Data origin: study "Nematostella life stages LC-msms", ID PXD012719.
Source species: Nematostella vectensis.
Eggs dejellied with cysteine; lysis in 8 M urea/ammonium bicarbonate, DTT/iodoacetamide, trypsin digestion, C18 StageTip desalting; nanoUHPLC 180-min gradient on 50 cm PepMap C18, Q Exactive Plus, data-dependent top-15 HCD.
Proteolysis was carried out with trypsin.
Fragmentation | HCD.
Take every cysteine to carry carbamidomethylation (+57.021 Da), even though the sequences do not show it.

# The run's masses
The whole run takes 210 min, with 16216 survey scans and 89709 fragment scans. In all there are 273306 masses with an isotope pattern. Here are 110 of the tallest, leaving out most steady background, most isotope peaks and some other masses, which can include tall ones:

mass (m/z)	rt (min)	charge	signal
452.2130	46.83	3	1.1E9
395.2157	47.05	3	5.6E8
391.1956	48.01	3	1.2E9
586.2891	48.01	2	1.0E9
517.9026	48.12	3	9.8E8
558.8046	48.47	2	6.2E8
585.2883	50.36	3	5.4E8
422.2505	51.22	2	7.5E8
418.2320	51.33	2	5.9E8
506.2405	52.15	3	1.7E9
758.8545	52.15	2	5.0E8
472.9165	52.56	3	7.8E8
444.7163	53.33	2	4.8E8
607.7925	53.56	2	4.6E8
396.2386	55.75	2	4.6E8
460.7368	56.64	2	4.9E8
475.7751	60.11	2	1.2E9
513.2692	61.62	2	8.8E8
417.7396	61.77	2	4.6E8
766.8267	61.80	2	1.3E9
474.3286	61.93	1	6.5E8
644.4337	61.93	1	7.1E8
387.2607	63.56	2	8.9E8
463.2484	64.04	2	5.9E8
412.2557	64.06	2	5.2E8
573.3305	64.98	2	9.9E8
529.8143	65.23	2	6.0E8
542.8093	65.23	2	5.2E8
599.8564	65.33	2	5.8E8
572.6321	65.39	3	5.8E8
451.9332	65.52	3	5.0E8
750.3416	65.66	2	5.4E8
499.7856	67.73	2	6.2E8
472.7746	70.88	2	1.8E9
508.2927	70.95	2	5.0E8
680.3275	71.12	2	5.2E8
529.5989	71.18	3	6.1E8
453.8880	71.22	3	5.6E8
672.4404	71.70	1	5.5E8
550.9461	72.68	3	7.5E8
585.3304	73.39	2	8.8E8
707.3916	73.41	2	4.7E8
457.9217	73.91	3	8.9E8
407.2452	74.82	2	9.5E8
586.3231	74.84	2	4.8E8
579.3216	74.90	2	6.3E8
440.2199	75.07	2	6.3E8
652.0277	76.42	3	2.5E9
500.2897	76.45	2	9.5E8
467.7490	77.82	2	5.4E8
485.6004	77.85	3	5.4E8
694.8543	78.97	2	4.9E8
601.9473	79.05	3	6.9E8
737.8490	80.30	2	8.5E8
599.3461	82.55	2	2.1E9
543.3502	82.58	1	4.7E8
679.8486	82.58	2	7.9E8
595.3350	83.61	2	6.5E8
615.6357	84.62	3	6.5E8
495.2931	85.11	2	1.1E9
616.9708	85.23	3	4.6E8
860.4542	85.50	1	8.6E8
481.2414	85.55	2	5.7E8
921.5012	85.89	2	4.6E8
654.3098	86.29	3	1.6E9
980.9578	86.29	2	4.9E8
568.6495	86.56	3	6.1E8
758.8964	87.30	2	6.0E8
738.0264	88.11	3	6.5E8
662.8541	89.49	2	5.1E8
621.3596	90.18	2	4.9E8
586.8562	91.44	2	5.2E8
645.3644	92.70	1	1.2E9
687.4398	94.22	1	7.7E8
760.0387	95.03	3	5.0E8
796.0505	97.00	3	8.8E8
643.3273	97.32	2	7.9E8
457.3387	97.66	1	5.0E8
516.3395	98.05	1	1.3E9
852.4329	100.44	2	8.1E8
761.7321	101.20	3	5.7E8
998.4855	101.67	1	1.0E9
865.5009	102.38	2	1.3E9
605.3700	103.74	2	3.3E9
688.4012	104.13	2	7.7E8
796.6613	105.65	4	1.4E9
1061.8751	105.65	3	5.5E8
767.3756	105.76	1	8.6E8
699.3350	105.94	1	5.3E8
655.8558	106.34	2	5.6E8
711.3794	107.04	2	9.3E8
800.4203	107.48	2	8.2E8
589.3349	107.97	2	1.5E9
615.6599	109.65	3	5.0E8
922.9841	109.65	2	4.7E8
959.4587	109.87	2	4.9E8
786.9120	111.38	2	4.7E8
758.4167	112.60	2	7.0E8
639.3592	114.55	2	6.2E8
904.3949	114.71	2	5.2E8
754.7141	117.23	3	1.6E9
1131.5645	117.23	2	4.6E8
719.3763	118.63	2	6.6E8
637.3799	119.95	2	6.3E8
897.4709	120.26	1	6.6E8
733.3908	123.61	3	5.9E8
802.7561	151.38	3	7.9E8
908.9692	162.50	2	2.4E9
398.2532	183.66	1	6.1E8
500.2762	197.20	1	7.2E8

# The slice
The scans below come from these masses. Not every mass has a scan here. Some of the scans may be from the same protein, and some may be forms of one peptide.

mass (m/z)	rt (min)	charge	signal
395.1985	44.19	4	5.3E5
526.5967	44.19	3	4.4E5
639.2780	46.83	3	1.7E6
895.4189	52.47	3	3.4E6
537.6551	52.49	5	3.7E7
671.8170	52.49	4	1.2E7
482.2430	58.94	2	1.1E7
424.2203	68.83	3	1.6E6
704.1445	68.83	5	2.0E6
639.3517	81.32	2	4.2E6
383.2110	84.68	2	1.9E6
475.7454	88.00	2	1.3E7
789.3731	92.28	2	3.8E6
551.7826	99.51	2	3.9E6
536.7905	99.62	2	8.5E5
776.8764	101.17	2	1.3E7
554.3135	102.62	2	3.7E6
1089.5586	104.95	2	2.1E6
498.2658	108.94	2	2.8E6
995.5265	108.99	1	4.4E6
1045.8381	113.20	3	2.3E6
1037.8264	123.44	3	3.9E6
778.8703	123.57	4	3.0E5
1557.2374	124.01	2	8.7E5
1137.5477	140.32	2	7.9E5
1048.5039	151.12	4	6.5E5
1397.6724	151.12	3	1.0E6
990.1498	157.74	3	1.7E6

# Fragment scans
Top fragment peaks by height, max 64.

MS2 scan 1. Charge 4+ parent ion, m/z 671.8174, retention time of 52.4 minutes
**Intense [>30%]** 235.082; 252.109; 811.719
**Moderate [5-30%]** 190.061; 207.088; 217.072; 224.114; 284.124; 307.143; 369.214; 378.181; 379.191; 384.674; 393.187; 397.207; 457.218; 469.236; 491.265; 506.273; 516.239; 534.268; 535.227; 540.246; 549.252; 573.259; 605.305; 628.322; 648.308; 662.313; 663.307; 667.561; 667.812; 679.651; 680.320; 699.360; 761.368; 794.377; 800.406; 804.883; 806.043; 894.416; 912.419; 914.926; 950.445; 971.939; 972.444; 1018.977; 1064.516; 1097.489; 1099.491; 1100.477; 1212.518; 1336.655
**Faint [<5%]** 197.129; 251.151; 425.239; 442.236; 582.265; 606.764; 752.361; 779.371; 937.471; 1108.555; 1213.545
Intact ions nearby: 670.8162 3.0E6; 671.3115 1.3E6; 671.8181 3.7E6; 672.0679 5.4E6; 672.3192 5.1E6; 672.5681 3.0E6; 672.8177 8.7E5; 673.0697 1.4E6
Matched peaks:
b2: 252.109
b2-NH3: 235.082
y22+++: 811.719
y13++: 761.368
y2: 307.143
y3: 378.181
y17++: 950.445
y9++: 549.252
y16++: 914.926
b6: 648.308
y11++: 663.307
b7++: 393.187
y7: 800.406
a2: 224.114
int PGE: 284.124
parent-NH3++++ isotope: 667.812
int PGEIH: 534.268
b13++: 680.320
y14++: 804.883
parent-NH3++++: 667.561
y5: 628.322
y18++: 1018.977
y6: 699.360
int PGEIHA: 605.305
int PGEI: 397.207
b7-NH3++: 384.674
b5: 535.227
y10: 1212.518
y4: 491.265
y9: 1097.489
b11-H2O++: 573.259
b9++: 457.218
y18+++: 679.651
y8++: 469.236
b15++: 794.377
y9-H2O++: 540.246
y21+++: 779.371
int PV: 197.129
y8: 937.471
int IH: 251.151
b11++: 582.265
y13-H2O++: 752.361
int PVLD: 425.239
y10++: 606.764
Proposed sequence: NHPGEIHAGYSPVLDCHTAHIACK
Conf.: secure, 99%
Source protein: Elongation factor 1-alpha (NEMVEDRAFT_v1g247215, A7SSW8)

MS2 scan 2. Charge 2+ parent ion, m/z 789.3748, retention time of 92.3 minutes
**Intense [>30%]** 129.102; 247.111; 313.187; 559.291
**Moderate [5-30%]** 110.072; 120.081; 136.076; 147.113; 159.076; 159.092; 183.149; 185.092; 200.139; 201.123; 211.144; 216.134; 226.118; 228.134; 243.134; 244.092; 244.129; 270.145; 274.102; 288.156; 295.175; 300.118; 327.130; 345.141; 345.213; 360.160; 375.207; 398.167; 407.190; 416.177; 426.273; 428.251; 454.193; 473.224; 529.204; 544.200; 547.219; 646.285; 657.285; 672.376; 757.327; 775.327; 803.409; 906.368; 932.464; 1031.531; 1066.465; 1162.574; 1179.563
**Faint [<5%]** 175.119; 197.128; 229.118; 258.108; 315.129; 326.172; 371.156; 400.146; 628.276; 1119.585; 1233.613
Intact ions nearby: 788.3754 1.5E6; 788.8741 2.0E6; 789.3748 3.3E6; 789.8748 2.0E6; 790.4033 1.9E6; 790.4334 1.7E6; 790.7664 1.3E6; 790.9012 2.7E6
Matched peaks:
int PSK: 313.187
y5: 559.291
y2: 247.111
b3: 274.102
b5-H2O: 398.167
int SK: 216.134
b5: 416.177
b4-H2O: 327.130
b6: 547.219
int PS: 185.092
b4: 345.141
y9: 1031.531
y8: 932.464
y10: 1162.574
b8: 775.327
y6: 672.376
y3: 375.207
b6-H2O: 529.204
int IP: 211.144
b2: 159.076
b9: 906.368
int IPSK: 426.273
int MVE: 360.160
int IP-CO: 183.149
int VE-CO: 201.123
b8-H2O: 757.327
b7: 646.285
int PSK-H2O: 295.175
y7: 803.409
int GDA: 244.092
int VE: 229.118
y11: 1233.613
int GDAA: 315.129
b7-H2O: 628.276
int DAA: 258.108
Proposed sequence: TGDAAMVEMIPSKPM
Conf.: secure, 99%
Source protein: Elongation factor 1-alpha (NEMVEDRAFT_v1g247215, A7SSW8)

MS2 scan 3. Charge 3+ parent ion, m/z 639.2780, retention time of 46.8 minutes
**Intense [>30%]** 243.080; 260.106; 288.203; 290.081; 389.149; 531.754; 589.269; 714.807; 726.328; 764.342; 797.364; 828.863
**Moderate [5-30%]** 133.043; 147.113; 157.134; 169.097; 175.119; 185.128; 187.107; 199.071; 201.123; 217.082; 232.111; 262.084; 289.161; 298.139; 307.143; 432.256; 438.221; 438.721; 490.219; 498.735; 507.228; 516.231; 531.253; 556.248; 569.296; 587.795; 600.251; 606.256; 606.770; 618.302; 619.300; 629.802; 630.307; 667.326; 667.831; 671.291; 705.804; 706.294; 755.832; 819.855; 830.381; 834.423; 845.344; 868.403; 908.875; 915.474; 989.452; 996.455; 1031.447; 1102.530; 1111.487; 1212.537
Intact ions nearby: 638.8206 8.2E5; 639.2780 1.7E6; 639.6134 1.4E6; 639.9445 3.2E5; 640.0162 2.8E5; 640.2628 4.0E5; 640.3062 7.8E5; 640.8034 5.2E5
Matched peaks:
y13++: 714.807
y14++: 764.342
b2: 260.106
y6: 726.328
b3: 389.149
y5: 589.269
y15++: 828.863
y7: 797.364
int CE: 290.081
y11++: 606.770
y15-H2O++: 819.855
y2: 289.161
y8: 868.403
a2: 232.111
y13-NH3++: 706.294
y12++: 671.291
y9-NH3++: 490.219
y1: 175.119
int SE-H2O: 199.071
int CE-CO: 262.084
y9: 996.455
y9++: 498.735
int VS-H2O: 169.097
imm(C(cam)): 133.043
y16++: 908.875
y10: 1111.487
y13-H2O++: 705.804
y11: 1212.537
y16+++: 606.256
y14-NH3++: 755.832
int SE: 217.082
y10++: 556.248
int VS: 187.107
Proposed sequence: VCEVSETDQAAHGNENR
Conf.: secure, 99%
Source protein: Uncharacterized protein (NEMVEDRAFT_v1g208419, A7S8I0)

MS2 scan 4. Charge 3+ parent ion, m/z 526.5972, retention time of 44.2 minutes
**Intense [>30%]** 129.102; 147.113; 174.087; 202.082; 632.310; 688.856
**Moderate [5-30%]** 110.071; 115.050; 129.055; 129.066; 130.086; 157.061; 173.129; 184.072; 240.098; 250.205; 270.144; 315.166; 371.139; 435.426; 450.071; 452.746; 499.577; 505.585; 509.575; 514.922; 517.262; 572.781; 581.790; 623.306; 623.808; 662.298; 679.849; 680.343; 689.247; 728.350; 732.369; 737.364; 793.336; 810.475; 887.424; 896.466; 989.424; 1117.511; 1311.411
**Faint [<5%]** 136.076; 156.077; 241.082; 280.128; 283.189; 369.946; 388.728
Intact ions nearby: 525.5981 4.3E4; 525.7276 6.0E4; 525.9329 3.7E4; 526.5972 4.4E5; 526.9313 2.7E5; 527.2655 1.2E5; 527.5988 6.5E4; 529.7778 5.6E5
Matched peaks:
y1-H2O: 129.102
y10++: 632.310
y11++: 688.856
y1: 147.113
a2: 174.087
b2: 202.082
y1-NH3: 130.086
y9++: 581.790
y8++: 517.262
y7++: 452.746
y12++: 732.369
b3: 315.166
y9-H2O++: 572.781
y10-H2O++ isotope: 623.808
y10-H2O++: 623.306
b2-H2O: 184.072
y11-NH3++: 680.343
y11-H2O++: 679.849
Proposed sequence: NSLTEEERENTKK
Conf.: secure, 99%
Source protein: Guanine nucleotide-binding protein G(s) subunit alpha (NEMVEDRAFT_v1g158666, A7RHA6)

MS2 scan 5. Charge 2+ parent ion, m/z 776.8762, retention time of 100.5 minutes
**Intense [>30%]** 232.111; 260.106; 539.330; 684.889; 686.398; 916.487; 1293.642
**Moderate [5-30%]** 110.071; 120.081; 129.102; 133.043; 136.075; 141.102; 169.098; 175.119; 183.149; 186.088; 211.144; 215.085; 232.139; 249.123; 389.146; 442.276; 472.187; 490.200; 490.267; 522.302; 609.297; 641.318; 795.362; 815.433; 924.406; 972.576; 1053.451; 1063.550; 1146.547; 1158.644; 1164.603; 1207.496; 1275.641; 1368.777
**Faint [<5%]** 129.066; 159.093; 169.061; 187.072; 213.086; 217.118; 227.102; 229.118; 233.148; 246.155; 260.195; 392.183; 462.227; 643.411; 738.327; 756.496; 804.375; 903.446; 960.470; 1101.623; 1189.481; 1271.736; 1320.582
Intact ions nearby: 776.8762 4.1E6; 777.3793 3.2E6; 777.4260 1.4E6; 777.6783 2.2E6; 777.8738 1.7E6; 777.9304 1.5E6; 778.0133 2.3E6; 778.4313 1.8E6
Matched peaks:
a2: 232.111
y5: 539.330
b2: 260.106
y8: 916.487
y11: 1293.642
y6: 686.398
y9: 1063.550
imm(F): 120.081
b3: 389.146
y10: 1164.603
int PL-CO: 183.149
a1: 133.043
y7: 815.433
y4: 442.276
b4-H2O: 472.187
y1: 175.119
y2: 232.139
int PL: 211.144
int TF: 249.123
y11-H2O: 1275.641
y5-NH3: 522.302
b4: 490.200
int VE: 229.118
Proposed sequence: CVETFTEFPPLGR
Conf.: secure, 99%
Source protein: Elongation factor 1-alpha (NEMVEDRAFT_v1g247215, A7SSW8)

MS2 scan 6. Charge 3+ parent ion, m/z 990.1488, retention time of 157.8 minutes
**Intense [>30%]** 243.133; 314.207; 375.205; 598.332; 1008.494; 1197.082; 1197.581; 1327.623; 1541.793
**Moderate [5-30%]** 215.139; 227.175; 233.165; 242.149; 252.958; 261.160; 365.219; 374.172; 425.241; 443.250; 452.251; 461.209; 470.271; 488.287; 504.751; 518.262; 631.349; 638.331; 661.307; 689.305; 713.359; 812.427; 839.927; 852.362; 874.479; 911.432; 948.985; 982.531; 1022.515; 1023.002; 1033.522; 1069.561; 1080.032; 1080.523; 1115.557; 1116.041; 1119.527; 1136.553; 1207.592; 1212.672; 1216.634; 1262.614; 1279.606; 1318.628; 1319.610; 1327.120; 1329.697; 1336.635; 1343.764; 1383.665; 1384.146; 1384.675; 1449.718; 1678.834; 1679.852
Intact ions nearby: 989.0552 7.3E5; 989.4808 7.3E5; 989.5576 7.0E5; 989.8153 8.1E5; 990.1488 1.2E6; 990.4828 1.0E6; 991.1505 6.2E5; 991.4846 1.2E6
Matched peaks:
y14: 1541.793
y5: 598.332
y21++ isotope: 1197.581
int LE: 243.133
y21++: 1197.082
y23++ isotope: 1327.623
b3: 314.207
b4: 443.250
y22++: 1262.614
y7: 812.427
y20++: 1115.557
y23++: 1327.120
y6: 713.359
y11: 1216.634
int LE-CO: 215.139
y4: 470.271
y9: 982.531
y10: 1069.561
y15 isotope: 1679.852
int LL: 227.175
b4-H2O: 425.241
y24++: 1383.665
y15++: 839.927
y19++: 1080.032
y15: 1678.834
int LEM: 374.172
y17++: 948.985
y18++: 1022.515
int LF-CO: 233.165
int LF: 261.160
Proposed sequence: SLLEMYADFFAHPDLFSGIVDQPTPR isolated at M+2
Conf.: secure, 99%
Source protein: Oxysterol-binding protein (NEMVEDRAFT_v1g213187, A7SJE8)

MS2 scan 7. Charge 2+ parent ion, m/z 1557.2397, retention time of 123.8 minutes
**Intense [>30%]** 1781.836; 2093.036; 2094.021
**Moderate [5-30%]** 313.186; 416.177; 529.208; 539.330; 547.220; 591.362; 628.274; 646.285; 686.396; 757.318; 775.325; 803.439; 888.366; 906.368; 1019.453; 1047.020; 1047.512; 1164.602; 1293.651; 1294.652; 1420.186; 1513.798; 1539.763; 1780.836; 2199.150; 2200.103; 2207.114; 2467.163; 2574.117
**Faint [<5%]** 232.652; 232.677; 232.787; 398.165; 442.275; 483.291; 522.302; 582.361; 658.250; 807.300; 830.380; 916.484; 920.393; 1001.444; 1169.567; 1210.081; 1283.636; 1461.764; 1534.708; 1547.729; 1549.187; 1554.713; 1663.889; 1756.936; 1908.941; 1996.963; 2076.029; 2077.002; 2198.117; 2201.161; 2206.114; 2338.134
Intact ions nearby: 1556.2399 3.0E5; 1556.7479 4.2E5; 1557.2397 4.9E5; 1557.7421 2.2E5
Matched peaks:
y18: 2093.036
y15 isotope: 1781.836
y15: 1780.836
b9: 906.368
y5: 539.330
b8: 775.325
b10: 1019.453
b6: 547.220
y6: 686.396
b7: 646.285
y19 isotope: 2207.114
b9-H2O: 888.366
int PSK: 313.186
b8-H2O: 757.318
b6-H2O: 529.208
y10: 1164.602
y11 isotope: 1294.652
b5: 416.177
y11: 1293.651
b7-H2O: 628.274
y18++: 1047.020
y8: 916.484
parent-NH3++: 1547.729
y19: 2206.114
b10-H2O: 1001.444
y18-NH3: 2076.029
y5-NH3: 522.302
y4: 442.275
y13-H2O: 1534.708
y16: 1908.941
b5-H2O: 398.165
Proposed sequence: TGDAAMVEMIPSKPMCVETFTEFPPLGR isolated at M+2
Conf.: secure, 99%
Source protein: Elongation factor 1-alpha (NEMVEDRAFT_v1g247215, A7SSW8)

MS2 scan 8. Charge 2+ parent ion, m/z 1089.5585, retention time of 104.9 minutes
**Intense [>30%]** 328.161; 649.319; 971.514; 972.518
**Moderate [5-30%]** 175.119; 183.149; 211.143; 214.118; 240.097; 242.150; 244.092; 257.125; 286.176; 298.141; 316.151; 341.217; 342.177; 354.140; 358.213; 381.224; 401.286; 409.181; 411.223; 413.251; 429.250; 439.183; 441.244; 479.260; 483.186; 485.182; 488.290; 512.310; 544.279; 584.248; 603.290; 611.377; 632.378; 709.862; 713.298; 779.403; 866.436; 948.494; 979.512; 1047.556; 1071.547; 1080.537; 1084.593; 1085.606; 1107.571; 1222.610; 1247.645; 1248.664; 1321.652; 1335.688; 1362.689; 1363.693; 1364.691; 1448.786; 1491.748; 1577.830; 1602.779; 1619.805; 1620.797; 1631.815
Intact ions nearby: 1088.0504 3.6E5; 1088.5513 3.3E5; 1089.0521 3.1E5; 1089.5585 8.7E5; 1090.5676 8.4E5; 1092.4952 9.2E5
Matched peaks:
y8 isotope: 972.518
y8: 971.514
y11 2nd isotope: 1364.691
b3: 316.151
y11 isotope: 1363.693
y13 isotope: 1620.797
y12: 1491.748
y1: 175.119
b3-H2O: 298.141
y13: 1619.805
y9: 1084.593
y3: 401.286
y13-NH3: 1602.779
b4-H2O: 411.223
y11: 1362.689
Proposed sequence: VDTIQQQ(deam)DYLPTEQDLLR isolated at M+2
Conf.: favoured, 70%
Runners-up: VDTIQQQDYLPTEQDLLR isolated at M+3 [outside chance, 15%]; something unlisted [outside chance, 15%]
Deamidation and a 13C precursor both add about 1 Da.
Source protein: Guanine nucleotide-binding protein G(s) subunit alpha (NEMVEDRAFT_v1g158666, A7RHA6)

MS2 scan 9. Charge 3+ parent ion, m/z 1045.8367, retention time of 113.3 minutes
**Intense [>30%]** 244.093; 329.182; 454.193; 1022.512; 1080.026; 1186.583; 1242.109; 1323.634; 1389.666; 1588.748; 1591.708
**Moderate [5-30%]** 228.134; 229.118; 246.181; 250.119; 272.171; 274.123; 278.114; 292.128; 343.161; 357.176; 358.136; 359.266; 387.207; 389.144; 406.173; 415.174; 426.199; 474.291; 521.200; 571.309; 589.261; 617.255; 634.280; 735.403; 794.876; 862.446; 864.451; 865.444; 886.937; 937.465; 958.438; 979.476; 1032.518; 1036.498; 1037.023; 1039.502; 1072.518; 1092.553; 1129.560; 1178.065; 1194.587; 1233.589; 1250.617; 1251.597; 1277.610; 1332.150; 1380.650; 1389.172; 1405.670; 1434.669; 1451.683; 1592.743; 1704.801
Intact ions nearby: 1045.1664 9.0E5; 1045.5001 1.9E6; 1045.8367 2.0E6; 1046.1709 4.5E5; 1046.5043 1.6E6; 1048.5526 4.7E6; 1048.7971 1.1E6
Matched peaks:
b3: 244.093
y24++ isotope: 1389.666
y21++: 1186.583
y22-NH3++: 1242.109
y19++: 1080.026
a4: 329.182
b5-NH3: 454.193
y18++: 1022.512
y11: 1323.634
y13: 1588.748
y23++: 1332.150
y22++: 1250.617
y8: 979.476
b4: 357.176
y20++: 1129.560
y7: 864.451
y3: 359.266
y12: 1451.683
b6-NH3: 617.255
y24++: 1389.172
b6: 634.280
y13++: 794.876
y16++: 937.465
int CI: 274.123
y4: 474.291
y12-NH3: 1434.669
y2: 246.181
int IN: 228.134
int NY-CO: 250.119
int YQ: 292.128
int DI: 229.118
int DIN: 343.161
y24-NH3++: 1380.650
y6: 735.403
b9-NH3: 958.438
y15++: 886.937
y21-NH3++: 1178.065
parent-NH3+++: 1039.502
int NYQ: 406.173
y9: 1092.553
int NY: 278.114
Proposed sequence: GADINYQNVDGLTALHQACIDENFDLVK isolated at M+2
Conf.: secure, 99%
Source protein: Uncharacterized protein (NEMVEDRAFT_v1g203767, A7RXV8)

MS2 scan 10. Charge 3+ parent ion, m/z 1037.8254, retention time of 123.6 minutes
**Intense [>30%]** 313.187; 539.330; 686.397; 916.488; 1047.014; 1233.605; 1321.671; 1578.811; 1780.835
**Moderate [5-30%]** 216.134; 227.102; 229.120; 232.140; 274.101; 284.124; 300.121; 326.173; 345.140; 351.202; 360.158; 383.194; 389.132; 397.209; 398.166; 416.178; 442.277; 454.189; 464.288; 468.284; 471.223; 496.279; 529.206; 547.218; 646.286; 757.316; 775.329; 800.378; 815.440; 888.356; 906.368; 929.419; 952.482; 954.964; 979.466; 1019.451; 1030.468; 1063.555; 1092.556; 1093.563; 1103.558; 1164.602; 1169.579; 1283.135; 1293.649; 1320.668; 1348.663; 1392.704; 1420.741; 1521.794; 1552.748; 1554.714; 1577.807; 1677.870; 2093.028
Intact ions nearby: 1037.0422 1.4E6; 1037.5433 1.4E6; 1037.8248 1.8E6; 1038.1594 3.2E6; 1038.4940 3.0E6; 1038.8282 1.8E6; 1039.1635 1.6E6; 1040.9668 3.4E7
Compared with scan 2, the neutral mass is about 1533.72 Da heavier. The peaks in common include scan 2's b3, b4, b5, b6, b7, b8 and b9. Shifted by that mass: scan 2's y2 to 1780.835 (y15 here), y5 to 2093.028 (y18 here).
Matched peaks:
y5: 539.330
y18++: 1047.014
y15: 1780.835
int PSK: 313.187
y6: 686.397
y8: 916.488
y21++: 1233.605
b5: 416.178
b3: 274.101
y10: 1164.602
b5-H2O: 398.166
b6: 547.218
b9: 906.368
y9: 1063.555
b8: 775.329
y11: 1293.649
b6-H2O: 529.206
b7: 646.286
int MVE: 360.158
y22++: 1283.135
y7: 815.440
y19++: 1103.558
y18: 2093.028
y4: 442.277
y16++: 954.964
b4: 345.140
b10: 1019.451
b8-H2O: 757.316
y23++: 1348.663
b9-H2O: 888.356
int VE: 229.120
int SK: 216.134
int EFPP: 471.223
y13: 1552.748
y12: 1392.704
int PMC: 389.132
y2: 232.140
Proposed sequence: TGDAAMVEMIPSKPMCVETFTEFPPLGR
Conf.: secure, 99%
Source protein: Elongation factor 1-alpha (NEMVEDRAFT_v1g247215, A7SSW8)

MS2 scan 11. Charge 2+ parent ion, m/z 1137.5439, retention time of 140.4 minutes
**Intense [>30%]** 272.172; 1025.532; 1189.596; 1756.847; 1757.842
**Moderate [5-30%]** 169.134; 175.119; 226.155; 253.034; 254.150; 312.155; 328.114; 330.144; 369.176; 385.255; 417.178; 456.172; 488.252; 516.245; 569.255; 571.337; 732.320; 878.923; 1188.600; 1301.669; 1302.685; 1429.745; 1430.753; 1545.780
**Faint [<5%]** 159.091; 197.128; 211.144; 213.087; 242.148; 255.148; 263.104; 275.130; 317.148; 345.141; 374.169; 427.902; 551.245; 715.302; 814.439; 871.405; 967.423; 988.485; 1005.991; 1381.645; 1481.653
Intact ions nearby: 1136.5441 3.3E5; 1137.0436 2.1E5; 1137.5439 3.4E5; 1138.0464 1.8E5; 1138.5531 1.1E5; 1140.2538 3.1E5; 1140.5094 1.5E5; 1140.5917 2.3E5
Matched peaks:
y14 isotope: 1757.842
y8: 1025.532
y14: 1756.847
y2: 272.172
y9 isotope: 1189.596
y9: 1188.600
int PV-CO: 169.134
int PDDQL: 569.255
a5: 488.252
y11 isotope: 1430.753
int PDDQ: 456.172
y3: 385.255
int VPD: 312.155
b4: 417.178
y10: 1301.669
b5: 516.245
y4: 571.337
int PDDQLY: 732.320
y11: 1429.745
y1: 175.119
int GPV: 254.150
int PDD: 328.114
y14++: 878.923
int PV: 197.128
y6: 814.439
b2: 263.104
int PD: 213.087
int QL: 242.148
y2-NH3: 255.148
int LP: 211.144
imm(W): 159.091
Proposed sequence: DFGPVPDDQLYPNGWWLPR isolated at M+2
Conf.: secure, 99%
Source protein: glutamate carboxypeptidase II (NEMVEDRAFT_v1g164727, A7S002)

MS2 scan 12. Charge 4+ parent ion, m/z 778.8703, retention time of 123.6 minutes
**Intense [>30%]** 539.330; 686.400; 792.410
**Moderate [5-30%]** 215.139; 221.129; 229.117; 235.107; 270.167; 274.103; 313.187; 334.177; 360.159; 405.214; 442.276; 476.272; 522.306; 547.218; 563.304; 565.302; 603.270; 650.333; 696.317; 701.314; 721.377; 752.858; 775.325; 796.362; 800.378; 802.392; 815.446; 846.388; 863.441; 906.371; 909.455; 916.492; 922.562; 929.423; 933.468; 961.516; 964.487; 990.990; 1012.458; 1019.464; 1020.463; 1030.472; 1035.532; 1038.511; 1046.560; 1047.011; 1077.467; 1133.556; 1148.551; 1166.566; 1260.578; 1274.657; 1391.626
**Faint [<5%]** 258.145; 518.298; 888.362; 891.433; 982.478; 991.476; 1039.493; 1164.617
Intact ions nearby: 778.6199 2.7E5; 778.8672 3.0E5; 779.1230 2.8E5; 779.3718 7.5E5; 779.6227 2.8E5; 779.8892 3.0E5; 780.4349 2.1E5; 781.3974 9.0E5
Matched peaks:
y5: 539.330
y6: 686.400
y8: 916.492
y4: 442.276
y7: 815.446
b8: 775.325
y5++: 270.167
b10 isotope: 1020.463
b9: 906.371
int PSK: 313.187
y18-NH3++: 1038.511
b3: 274.103
int MVE: 360.159
y18++: 1047.011
int PSKPMC: 701.314
b10: 1019.464
b6: 547.218
int VE: 229.117
y5-NH3: 522.306
y10: 1164.617
b9-H2O: 888.362
Proposed sequence: TGDAAMVEMIPSKPMCVETFTEFPPLGR isolated at M+1
Conf.: probable, 90%
Source protein: Elongation factor 1-alpha (NEMVEDRAFT_v1g247215, A7SSW8)

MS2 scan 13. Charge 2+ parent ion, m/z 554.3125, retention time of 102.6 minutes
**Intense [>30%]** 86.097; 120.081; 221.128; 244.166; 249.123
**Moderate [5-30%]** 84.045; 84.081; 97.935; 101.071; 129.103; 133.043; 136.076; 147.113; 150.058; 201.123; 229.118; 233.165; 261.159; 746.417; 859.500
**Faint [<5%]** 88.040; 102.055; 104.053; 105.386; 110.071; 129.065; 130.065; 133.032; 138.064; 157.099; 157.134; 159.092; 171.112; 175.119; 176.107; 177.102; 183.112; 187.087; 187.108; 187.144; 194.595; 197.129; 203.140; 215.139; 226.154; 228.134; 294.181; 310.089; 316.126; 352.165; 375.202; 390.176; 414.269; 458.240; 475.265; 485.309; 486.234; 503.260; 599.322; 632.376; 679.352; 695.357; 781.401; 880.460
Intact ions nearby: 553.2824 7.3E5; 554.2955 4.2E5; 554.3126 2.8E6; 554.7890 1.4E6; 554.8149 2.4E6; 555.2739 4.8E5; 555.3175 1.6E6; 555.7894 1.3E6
Matched peaks:
a2: 221.128
imm(L/I): 86.097
imm(F): 120.081
b2: 249.123
y2: 244.166
y8: 859.500
y1-H2O: 129.103
y7: 746.417
y1: 147.113
int FL-CO: 233.165
int AG-CO: 101.071
int FL: 261.159
imm(K-NH3): 84.081
y4: 414.269
b4-H2O: 458.240
y6: 632.376
int LN: 228.134
y5: 485.309
y2-H2O: 226.154
int FLN: 375.202
int NFAG: 390.176
int GL: 171.112
int AG: 129.065
Proposed sequence: TFLNFAGLPK
Conf.: secure, 99%
Source protein: glutamate carboxypeptidase II (NEMVEDRAFT_v1g164727, A7S002)

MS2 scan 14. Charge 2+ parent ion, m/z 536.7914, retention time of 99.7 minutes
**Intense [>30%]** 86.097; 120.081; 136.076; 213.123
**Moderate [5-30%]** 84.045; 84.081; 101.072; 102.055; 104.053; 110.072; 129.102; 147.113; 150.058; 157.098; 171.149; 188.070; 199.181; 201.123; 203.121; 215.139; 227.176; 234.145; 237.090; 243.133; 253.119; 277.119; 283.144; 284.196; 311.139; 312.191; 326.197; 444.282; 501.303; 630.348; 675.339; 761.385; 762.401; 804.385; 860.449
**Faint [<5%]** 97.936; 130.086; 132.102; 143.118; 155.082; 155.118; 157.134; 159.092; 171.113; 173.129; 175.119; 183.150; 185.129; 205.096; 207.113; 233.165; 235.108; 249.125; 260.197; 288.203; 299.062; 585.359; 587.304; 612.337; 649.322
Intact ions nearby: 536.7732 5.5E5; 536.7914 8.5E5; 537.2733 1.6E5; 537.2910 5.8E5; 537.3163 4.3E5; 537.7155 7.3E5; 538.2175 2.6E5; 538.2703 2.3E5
Matched peaks:
imm(L/I): 86.097
b2: 213.123
y1-H2O: 129.102
y7: 761.385
y5: 501.303
b3: 312.191
y6: 630.348
y1: 147.113
imm(M): 104.053
imm(K-NH3): 84.081
imm(E-H2O): 84.045
a3: 284.196
y2: 234.145
imm(E): 102.055
y4: 444.282
y8: 860.449
a2: 185.129
y1-NH3: 130.086
y6-H2O: 612.337
Proposed sequence: (ac)-AVVMEGPLSK
Conf.: secure, 99%
Source protein: Oxysterol-binding protein (NEMVEDRAFT_v1g213187, A7SJE8)

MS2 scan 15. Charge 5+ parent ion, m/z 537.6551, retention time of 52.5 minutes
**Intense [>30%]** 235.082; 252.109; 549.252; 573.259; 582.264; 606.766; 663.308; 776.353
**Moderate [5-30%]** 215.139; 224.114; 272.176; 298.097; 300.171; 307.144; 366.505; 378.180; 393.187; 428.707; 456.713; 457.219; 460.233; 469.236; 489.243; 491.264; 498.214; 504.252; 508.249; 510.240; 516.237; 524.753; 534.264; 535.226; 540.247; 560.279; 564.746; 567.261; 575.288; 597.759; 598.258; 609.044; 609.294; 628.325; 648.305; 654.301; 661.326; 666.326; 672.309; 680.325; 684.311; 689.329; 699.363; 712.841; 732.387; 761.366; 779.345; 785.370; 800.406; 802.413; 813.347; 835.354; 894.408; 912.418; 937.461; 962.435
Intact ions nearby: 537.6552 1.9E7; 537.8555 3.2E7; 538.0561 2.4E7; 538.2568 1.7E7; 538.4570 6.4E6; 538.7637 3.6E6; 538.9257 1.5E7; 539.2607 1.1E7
The same neutral mass as scan 1, in a different charge state and at about the same time. Recurring here: that scan's y6, y7, y8, y8++, y9++, y10++, y11++ and y13++.
Matched peaks:
b11++: 582.264
b2: 252.109
y11++: 663.308
b11-H2O++: 573.259
b2-NH3: 235.082
y10++: 606.766
y9++: 549.252
y3: 378.180
y2: 307.144
y4: 491.264
y13++: 761.366
b13++: 680.325
y11-H2O++: 654.301
y7: 800.406
y12++: 712.841
b9++: 457.219
y5: 628.325
y6: 699.363
y10-NH3++: 598.258
y9-H2O++: 540.247
b6: 648.305
a2: 224.114
b8++: 428.707
y9+++: 366.505
b7++: 393.187
int CH: 298.097
b7: 785.370
b5: 535.226
y10-H2O++: 597.759
y8-H2O++: 460.233
y8: 937.461
y8++: 469.236
int PGEIH: 534.264
Proposed sequence: NHPGEIHAGYSPVLDCHTAHIACK
Conf.: secure, 99%
Source protein: Elongation factor 1-alpha (NEMVEDRAFT_v1g247215, A7SSW8)

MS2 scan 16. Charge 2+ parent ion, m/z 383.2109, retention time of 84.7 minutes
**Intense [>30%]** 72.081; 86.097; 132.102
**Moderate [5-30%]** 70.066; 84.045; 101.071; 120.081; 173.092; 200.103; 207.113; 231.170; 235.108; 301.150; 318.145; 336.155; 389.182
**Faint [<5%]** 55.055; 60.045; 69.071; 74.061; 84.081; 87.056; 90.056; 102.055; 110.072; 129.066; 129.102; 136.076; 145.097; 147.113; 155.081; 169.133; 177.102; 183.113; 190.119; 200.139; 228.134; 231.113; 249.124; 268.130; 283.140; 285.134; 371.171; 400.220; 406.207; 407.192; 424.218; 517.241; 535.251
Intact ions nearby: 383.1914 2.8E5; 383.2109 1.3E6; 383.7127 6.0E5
Matched peaks:
imm(L/I): 86.097
imm(V): 72.081
y1: 132.102
a2: 207.113
imm(Q): 101.071
imm(F): 120.081
imm(Q-NH3): 84.045
b4-H2O: 389.182
b2: 235.108
int TAQ: 301.150
int TA: 173.092
b3-H2O: 318.145
b3: 336.155
y2: 231.170
int AQ: 200.103
b5-H2O: 517.241
b4: 407.192
imm(T): 74.061
int TA-CO: 145.097
int TA-H2O: 155.081
b5: 535.251
int TAQ-H2O: 283.140
a1: 60.045
int FT: 249.124
int FT-H2O: 231.113
int QV: 228.134
int QV-CO: 200.139
int TAQV: 400.220
Proposed sequence: SFTAQVI
Conf.: probable, 95%
Source protein: Elongation factor 1-alpha (NEMVEDRAFT_v1g247215, A7SSW8)

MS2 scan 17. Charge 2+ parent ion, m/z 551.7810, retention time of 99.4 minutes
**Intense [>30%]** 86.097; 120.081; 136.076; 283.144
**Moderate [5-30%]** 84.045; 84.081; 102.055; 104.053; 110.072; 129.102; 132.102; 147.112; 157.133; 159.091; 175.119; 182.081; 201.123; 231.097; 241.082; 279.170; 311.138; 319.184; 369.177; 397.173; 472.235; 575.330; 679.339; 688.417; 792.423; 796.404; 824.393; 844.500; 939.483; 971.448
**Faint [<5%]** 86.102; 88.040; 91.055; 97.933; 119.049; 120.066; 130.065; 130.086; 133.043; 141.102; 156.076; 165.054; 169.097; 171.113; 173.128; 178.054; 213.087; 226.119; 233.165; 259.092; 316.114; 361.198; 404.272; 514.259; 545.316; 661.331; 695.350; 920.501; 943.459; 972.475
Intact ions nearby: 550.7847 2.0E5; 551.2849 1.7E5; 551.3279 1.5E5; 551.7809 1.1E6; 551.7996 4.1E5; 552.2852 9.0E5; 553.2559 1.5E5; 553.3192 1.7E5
Matched peaks:
imm(Y): 136.076
imm(L/I): 86.097
imm(F): 120.081
a2: 283.144
y1: 132.102
y6: 792.423
b6: 824.393
y7: 939.483
b2: 311.138
imm(E): 102.055
imm(E-H2O): 84.045
y5: 679.339
y2: 279.170
y5-H2O: 661.331
int IRDE: 514.259
b5: 695.350
imm(D): 88.040
Proposed sequence: YFIRDEFL
Conf.: secure, 99%
Source protein: Guanine nucleotide-binding protein G(s) subunit alpha (NEMVEDRAFT_v1g158666, A7RHA6)

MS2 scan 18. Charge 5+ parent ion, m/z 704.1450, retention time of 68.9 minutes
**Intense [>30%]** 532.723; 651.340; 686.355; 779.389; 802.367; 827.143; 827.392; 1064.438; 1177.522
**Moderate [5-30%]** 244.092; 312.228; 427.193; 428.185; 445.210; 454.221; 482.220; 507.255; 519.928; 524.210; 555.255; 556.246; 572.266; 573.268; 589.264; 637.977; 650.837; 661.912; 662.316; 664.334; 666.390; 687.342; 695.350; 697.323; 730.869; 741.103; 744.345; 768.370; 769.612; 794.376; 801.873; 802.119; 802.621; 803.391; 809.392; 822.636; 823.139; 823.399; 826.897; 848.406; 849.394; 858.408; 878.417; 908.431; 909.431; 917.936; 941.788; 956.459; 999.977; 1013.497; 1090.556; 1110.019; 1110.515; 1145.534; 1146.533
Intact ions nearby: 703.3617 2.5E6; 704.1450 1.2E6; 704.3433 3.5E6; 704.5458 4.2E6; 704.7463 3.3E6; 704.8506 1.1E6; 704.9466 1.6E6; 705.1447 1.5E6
Matched peaks:
y13++ isotope: 802.367
y14++: 858.408
y16++: 956.459
b15++: 803.391
y6: 768.370
y12++: 744.345
y25+++: 941.788
y13++: 801.873
y5: 697.323
b15-H2O++: 794.376
y19++ isotope: 1110.515
y14-H2O++: 849.394
y11++: 664.334
y20++: 1145.534
y24+++: 909.431
y16+++: 637.977
y17++: 999.977
b3: 312.228
int VMNH: 482.220
b10: 1090.556
y19++: 1110.019
Proposed sequence: VIVMNHPGEIHAGYSPVLDCHTAHIACKFDK
Conf.: probable, 90%
Source protein: Elongation factor 1-alpha (NEMVEDRAFT_v1g247215, A7SSW8)

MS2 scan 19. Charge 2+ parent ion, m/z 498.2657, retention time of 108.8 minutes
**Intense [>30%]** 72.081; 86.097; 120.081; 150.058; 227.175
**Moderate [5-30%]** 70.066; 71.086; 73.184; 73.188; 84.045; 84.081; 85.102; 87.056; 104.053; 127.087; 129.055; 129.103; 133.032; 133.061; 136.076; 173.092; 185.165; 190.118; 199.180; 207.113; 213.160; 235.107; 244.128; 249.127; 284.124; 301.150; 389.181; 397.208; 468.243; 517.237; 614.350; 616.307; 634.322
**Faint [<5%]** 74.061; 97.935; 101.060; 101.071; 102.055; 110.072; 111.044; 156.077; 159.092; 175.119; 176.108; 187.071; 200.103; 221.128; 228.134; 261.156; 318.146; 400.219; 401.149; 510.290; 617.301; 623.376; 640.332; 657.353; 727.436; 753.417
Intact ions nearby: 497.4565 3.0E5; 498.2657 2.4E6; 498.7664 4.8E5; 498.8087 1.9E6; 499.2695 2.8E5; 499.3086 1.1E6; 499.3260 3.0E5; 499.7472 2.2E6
Matched peaks:
imm(L/I): 86.097
imm(V): 72.081
y1: 150.058
imm(F): 120.081
imm(M): 104.053
y2: 249.127
a2: 207.113
int TA: 173.092
b6-H2O: 616.307
b6: 634.322
int TAQ: 301.150
int VI: 213.160
int VI-CO: 185.165
b5-H2O: 517.237
imm(Q-NH3): 84.045
b2: 235.107
b4-H2O: 389.181
b3-H2O: 318.146
imm(Q): 101.071
int TAQV: 400.219
imm(T): 74.061
int QV: 228.134
b6-NH3: 617.301
int AQ: 200.103
Proposed sequence: SFTAQVIVM
Conf.: secure, 98%
Source protein: Elongation factor 1-alpha (NEMVEDRAFT_v1g247215, A7SSW8)

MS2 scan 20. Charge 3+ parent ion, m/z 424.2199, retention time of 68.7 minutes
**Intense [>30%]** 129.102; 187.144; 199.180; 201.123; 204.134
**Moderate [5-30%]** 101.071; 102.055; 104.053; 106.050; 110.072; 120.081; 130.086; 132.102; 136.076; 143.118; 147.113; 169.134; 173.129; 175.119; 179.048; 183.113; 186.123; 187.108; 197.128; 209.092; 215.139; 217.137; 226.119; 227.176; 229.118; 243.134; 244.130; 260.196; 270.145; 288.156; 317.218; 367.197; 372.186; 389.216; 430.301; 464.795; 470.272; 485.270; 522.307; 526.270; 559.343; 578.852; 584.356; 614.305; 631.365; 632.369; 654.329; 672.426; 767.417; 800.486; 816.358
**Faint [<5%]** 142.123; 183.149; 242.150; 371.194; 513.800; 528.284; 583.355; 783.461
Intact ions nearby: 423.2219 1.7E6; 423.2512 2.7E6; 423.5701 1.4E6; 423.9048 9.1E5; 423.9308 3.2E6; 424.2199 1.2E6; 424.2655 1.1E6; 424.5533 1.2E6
Matched peaks:
a2: 199.180
y1-H2O: 129.102
y1: 147.113
imm(H): 110.072
y1-NH3: 130.086
y4-H2O++: 270.145
b2: 227.176
y7: 816.358
y5: 614.305
Proposed sequence: IIDISDGSWHK
Conf.: uncertain, 55%
Runners-up: something unlisted [uncertain, 45%]
Source protein: Thrombospondin (M4LY86), if the peptide is right

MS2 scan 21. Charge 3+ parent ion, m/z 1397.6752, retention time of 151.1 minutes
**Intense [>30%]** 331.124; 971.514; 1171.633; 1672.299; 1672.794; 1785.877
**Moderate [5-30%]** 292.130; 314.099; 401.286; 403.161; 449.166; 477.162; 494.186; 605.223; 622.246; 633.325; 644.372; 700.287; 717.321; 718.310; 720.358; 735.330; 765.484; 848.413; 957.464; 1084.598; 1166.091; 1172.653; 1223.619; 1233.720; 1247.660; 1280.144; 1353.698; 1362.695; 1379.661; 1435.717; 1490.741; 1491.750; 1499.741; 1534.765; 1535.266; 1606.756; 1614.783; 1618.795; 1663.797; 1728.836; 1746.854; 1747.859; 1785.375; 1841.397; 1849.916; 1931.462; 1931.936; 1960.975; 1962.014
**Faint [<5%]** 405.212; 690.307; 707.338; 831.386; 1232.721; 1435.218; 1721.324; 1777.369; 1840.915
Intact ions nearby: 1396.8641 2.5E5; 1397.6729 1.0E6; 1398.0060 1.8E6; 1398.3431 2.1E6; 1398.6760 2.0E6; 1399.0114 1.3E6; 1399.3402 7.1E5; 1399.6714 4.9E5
Matched peaks:
y8: 971.514
y27++ isotope: 1672.794
y29++ isotope: 1785.877
y27++: 1672.299
b3: 331.124
y10: 1247.660
b6: 735.330
y28++: 1728.836
y9: 1084.598
y26++: 1614.783
y3: 401.286
y11: 1362.695
y25++ isotope: 1535.266
y19++: 1166.091
y12 isotope: 1491.750
b6-NH3: 718.310
y22++: 1353.698
y12: 1490.741
y29++: 1785.375
b5: 622.246
b7: 848.413
y27-NH3++: 1663.797
y14 isotope: 1747.859
y16: 1960.975
y5: 644.372
y13: 1618.795
int YQ: 292.130
b4: 494.186
y21++: 1280.144
y14: 1746.854
b3-NH3: 314.099
b4-NH3: 477.162
b5-NH3: 605.223
b6-H2O: 717.321
y20++: 1223.619
y25++: 1534.765
a6: 707.338
y23++: 1435.218
b7-NH3: 831.386
int YQL: 405.212
Proposed sequence: SNEYQLIDCAQYFLDRVDTIQQQDYLPTEQDLLR
Conf.: secure, 99%
Source protein: Guanine nucleotide-binding protein G(s) subunit alpha (NEMVEDRAFT_v1g158666, A7RHA6)

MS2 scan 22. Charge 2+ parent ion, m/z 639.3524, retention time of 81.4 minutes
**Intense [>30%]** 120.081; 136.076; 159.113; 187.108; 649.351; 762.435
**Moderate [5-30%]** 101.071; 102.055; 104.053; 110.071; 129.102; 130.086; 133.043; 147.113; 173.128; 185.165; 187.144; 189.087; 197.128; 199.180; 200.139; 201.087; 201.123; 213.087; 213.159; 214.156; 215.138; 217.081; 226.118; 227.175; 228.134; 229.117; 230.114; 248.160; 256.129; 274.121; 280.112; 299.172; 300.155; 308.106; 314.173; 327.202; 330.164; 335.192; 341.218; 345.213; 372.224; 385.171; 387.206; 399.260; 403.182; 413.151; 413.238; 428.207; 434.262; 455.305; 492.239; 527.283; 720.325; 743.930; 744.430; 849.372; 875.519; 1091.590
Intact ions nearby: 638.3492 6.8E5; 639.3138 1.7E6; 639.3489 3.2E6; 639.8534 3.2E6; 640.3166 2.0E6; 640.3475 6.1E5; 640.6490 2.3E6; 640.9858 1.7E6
Matched peaks:
a2: 159.113
b2: 187.108
y7: 762.435
y6: 649.351
y10: 1091.590
y1-H2O: 129.102
y8: 875.519
y3: 335.192
y1: 147.113
b4-H2O: 385.171
y7-H2O: 744.430
imm(E): 102.055
int SEI: 330.164
b4: 403.182
imm(Q): 101.071
y4: 434.262
y2: 248.160
y1-NH3: 130.086
b3-H2O: 256.129
Proposed sequence: SVSEILSQVSTK
Conf.: secure, 99%
Source protein: Thrombospondin (M4LY86)

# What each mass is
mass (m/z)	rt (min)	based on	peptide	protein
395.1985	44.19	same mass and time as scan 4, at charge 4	NSLTEEERENTKK	Guanine nucleotide-binding protein G(s) subunit alpha (A7RHA6)
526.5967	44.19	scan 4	NSLTEEERENTKK	Guanine nucleotide-binding protein G(s) subunit alpha (A7RHA6)
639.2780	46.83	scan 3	VCEVSETDQAAHGNENR	Uncharacterized protein (A7S8I0)
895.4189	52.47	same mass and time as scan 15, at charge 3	NHPGEIHAGYSPVLDCHTAHIACK	Elongation factor 1-alpha (A7SSW8)
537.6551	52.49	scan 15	NHPGEIHAGYSPVLDCHTAHIACK	Elongation factor 1-alpha (A7SSW8)
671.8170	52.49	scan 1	NHPGEIHAGYSPVLDCHTAHIACK	Elongation factor 1-alpha (A7SSW8)
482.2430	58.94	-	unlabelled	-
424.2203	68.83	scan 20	IIDISDGSWHK (uncertain)	Thrombospondin (M4LY86), if the peptide is right
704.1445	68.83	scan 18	VIVMNHPGEIHAGYSPVLDCHTAHIACKFDK	Elongation factor 1-alpha (A7SSW8)
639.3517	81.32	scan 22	SVSEILSQVSTK	Thrombospondin (M4LY86)
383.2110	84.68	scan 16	SFTAQVI	Elongation factor 1-alpha (A7SSW8)
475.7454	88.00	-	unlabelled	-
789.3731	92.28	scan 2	TGDAAMVEMIPSKPM	Elongation factor 1-alpha (A7SSW8)
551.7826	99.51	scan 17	YFIRDEFL	Guanine nucleotide-binding protein G(s) subunit alpha (A7RHA6)
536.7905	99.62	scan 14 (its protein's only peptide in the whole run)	(ac)-AVVMEGPLSK	Oxysterol-binding protein (A7SJE8) (rests on one peptide)
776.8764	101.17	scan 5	CVETFTEFPPLGR	Elongation factor 1-alpha (A7SSW8)
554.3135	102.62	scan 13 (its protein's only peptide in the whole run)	TFLNFAGLPK	glutamate carboxypeptidase II (A7S002) (rests on one peptide)
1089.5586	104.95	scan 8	VDTIQQQ(deam)DYLPTEQDLLR isolated at M+2 (uncertain)	Guanine nucleotide-binding protein G(s) subunit alpha (A7RHA6)
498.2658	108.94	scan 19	SFTAQVIVM	Elongation factor 1-alpha (A7SSW8)
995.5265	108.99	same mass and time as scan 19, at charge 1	SFTAQVIVM	Elongation factor 1-alpha (A7SSW8)
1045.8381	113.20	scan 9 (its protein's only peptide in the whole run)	GADINYQNVDGLTALHQACIDENFDLVK isolated at M+2	Uncharacterized protein (A7RXV8) (rests on one peptide)
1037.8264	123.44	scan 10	TGDAAMVEMIPSKPMCVETFTEFPPLGR	Elongation factor 1-alpha (A7SSW8)
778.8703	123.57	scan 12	TGDAAMVEMIPSKPMCVETFTEFPPLGR isolated at M+1	Elongation factor 1-alpha (A7SSW8)
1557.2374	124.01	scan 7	TGDAAMVEMIPSKPMCVETFTEFPPLGR isolated at M+2	Elongation factor 1-alpha (A7SSW8)
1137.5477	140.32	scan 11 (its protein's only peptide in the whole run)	DFGPVPDDQLYPNGWWLPR isolated at M+2	glutamate carboxypeptidase II (A7S002) (rests on one peptide)
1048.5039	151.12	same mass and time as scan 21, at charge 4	SNEYQLIDCAQYFLDRVDTIQQQDYLPTEQDLLR	Guanine nucleotide-binding protein G(s) subunit alpha (A7RHA6)
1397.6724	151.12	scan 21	SNEYQLIDCAQYFLDRVDTIQQQDYLPTEQDLLR	Guanine nucleotide-binding protein G(s) subunit alpha (A7RHA6)
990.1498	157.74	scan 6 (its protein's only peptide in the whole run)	SLLEMYADFFAHPDLFSGIVDQPTPR isolated at M+2	Oxysterol-binding protein (A7SJE8) (rests on one peptide)

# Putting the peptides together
- Scans 1, 2, 5, 7, 10, 12, 15, 16, 18 and 19: 7 peptides of Elongation factor 1-alpha (NEMVEDRAFT_v1g247215, A7SSW8). These scans cover residues 345-380 and 402-429 of its 472 residues.
- Scans 4, 8, 17 and 21: 4 peptides of Guanine nucleotide-binding protein G(s) subunit alpha (NEMVEDRAFT_v1g158666, A7RHA6). These scans cover residues 6-18, 152-185 and 325-332 of its 380 residues.
- Scans 6 and 14: 2 peptides of Oxysterol-binding protein (NEMVEDRAFT_v1g213187, A7SJE8). These scans cover residues 2-11 and 316-341 of its 645 residues.
- Scans 11 and 13: 2 peptides of glutamate carboxypeptidase II (NEMVEDRAFT_v1g164727, A7S002). These scans cover residues 174-192 and 608-617 of its 680 residues.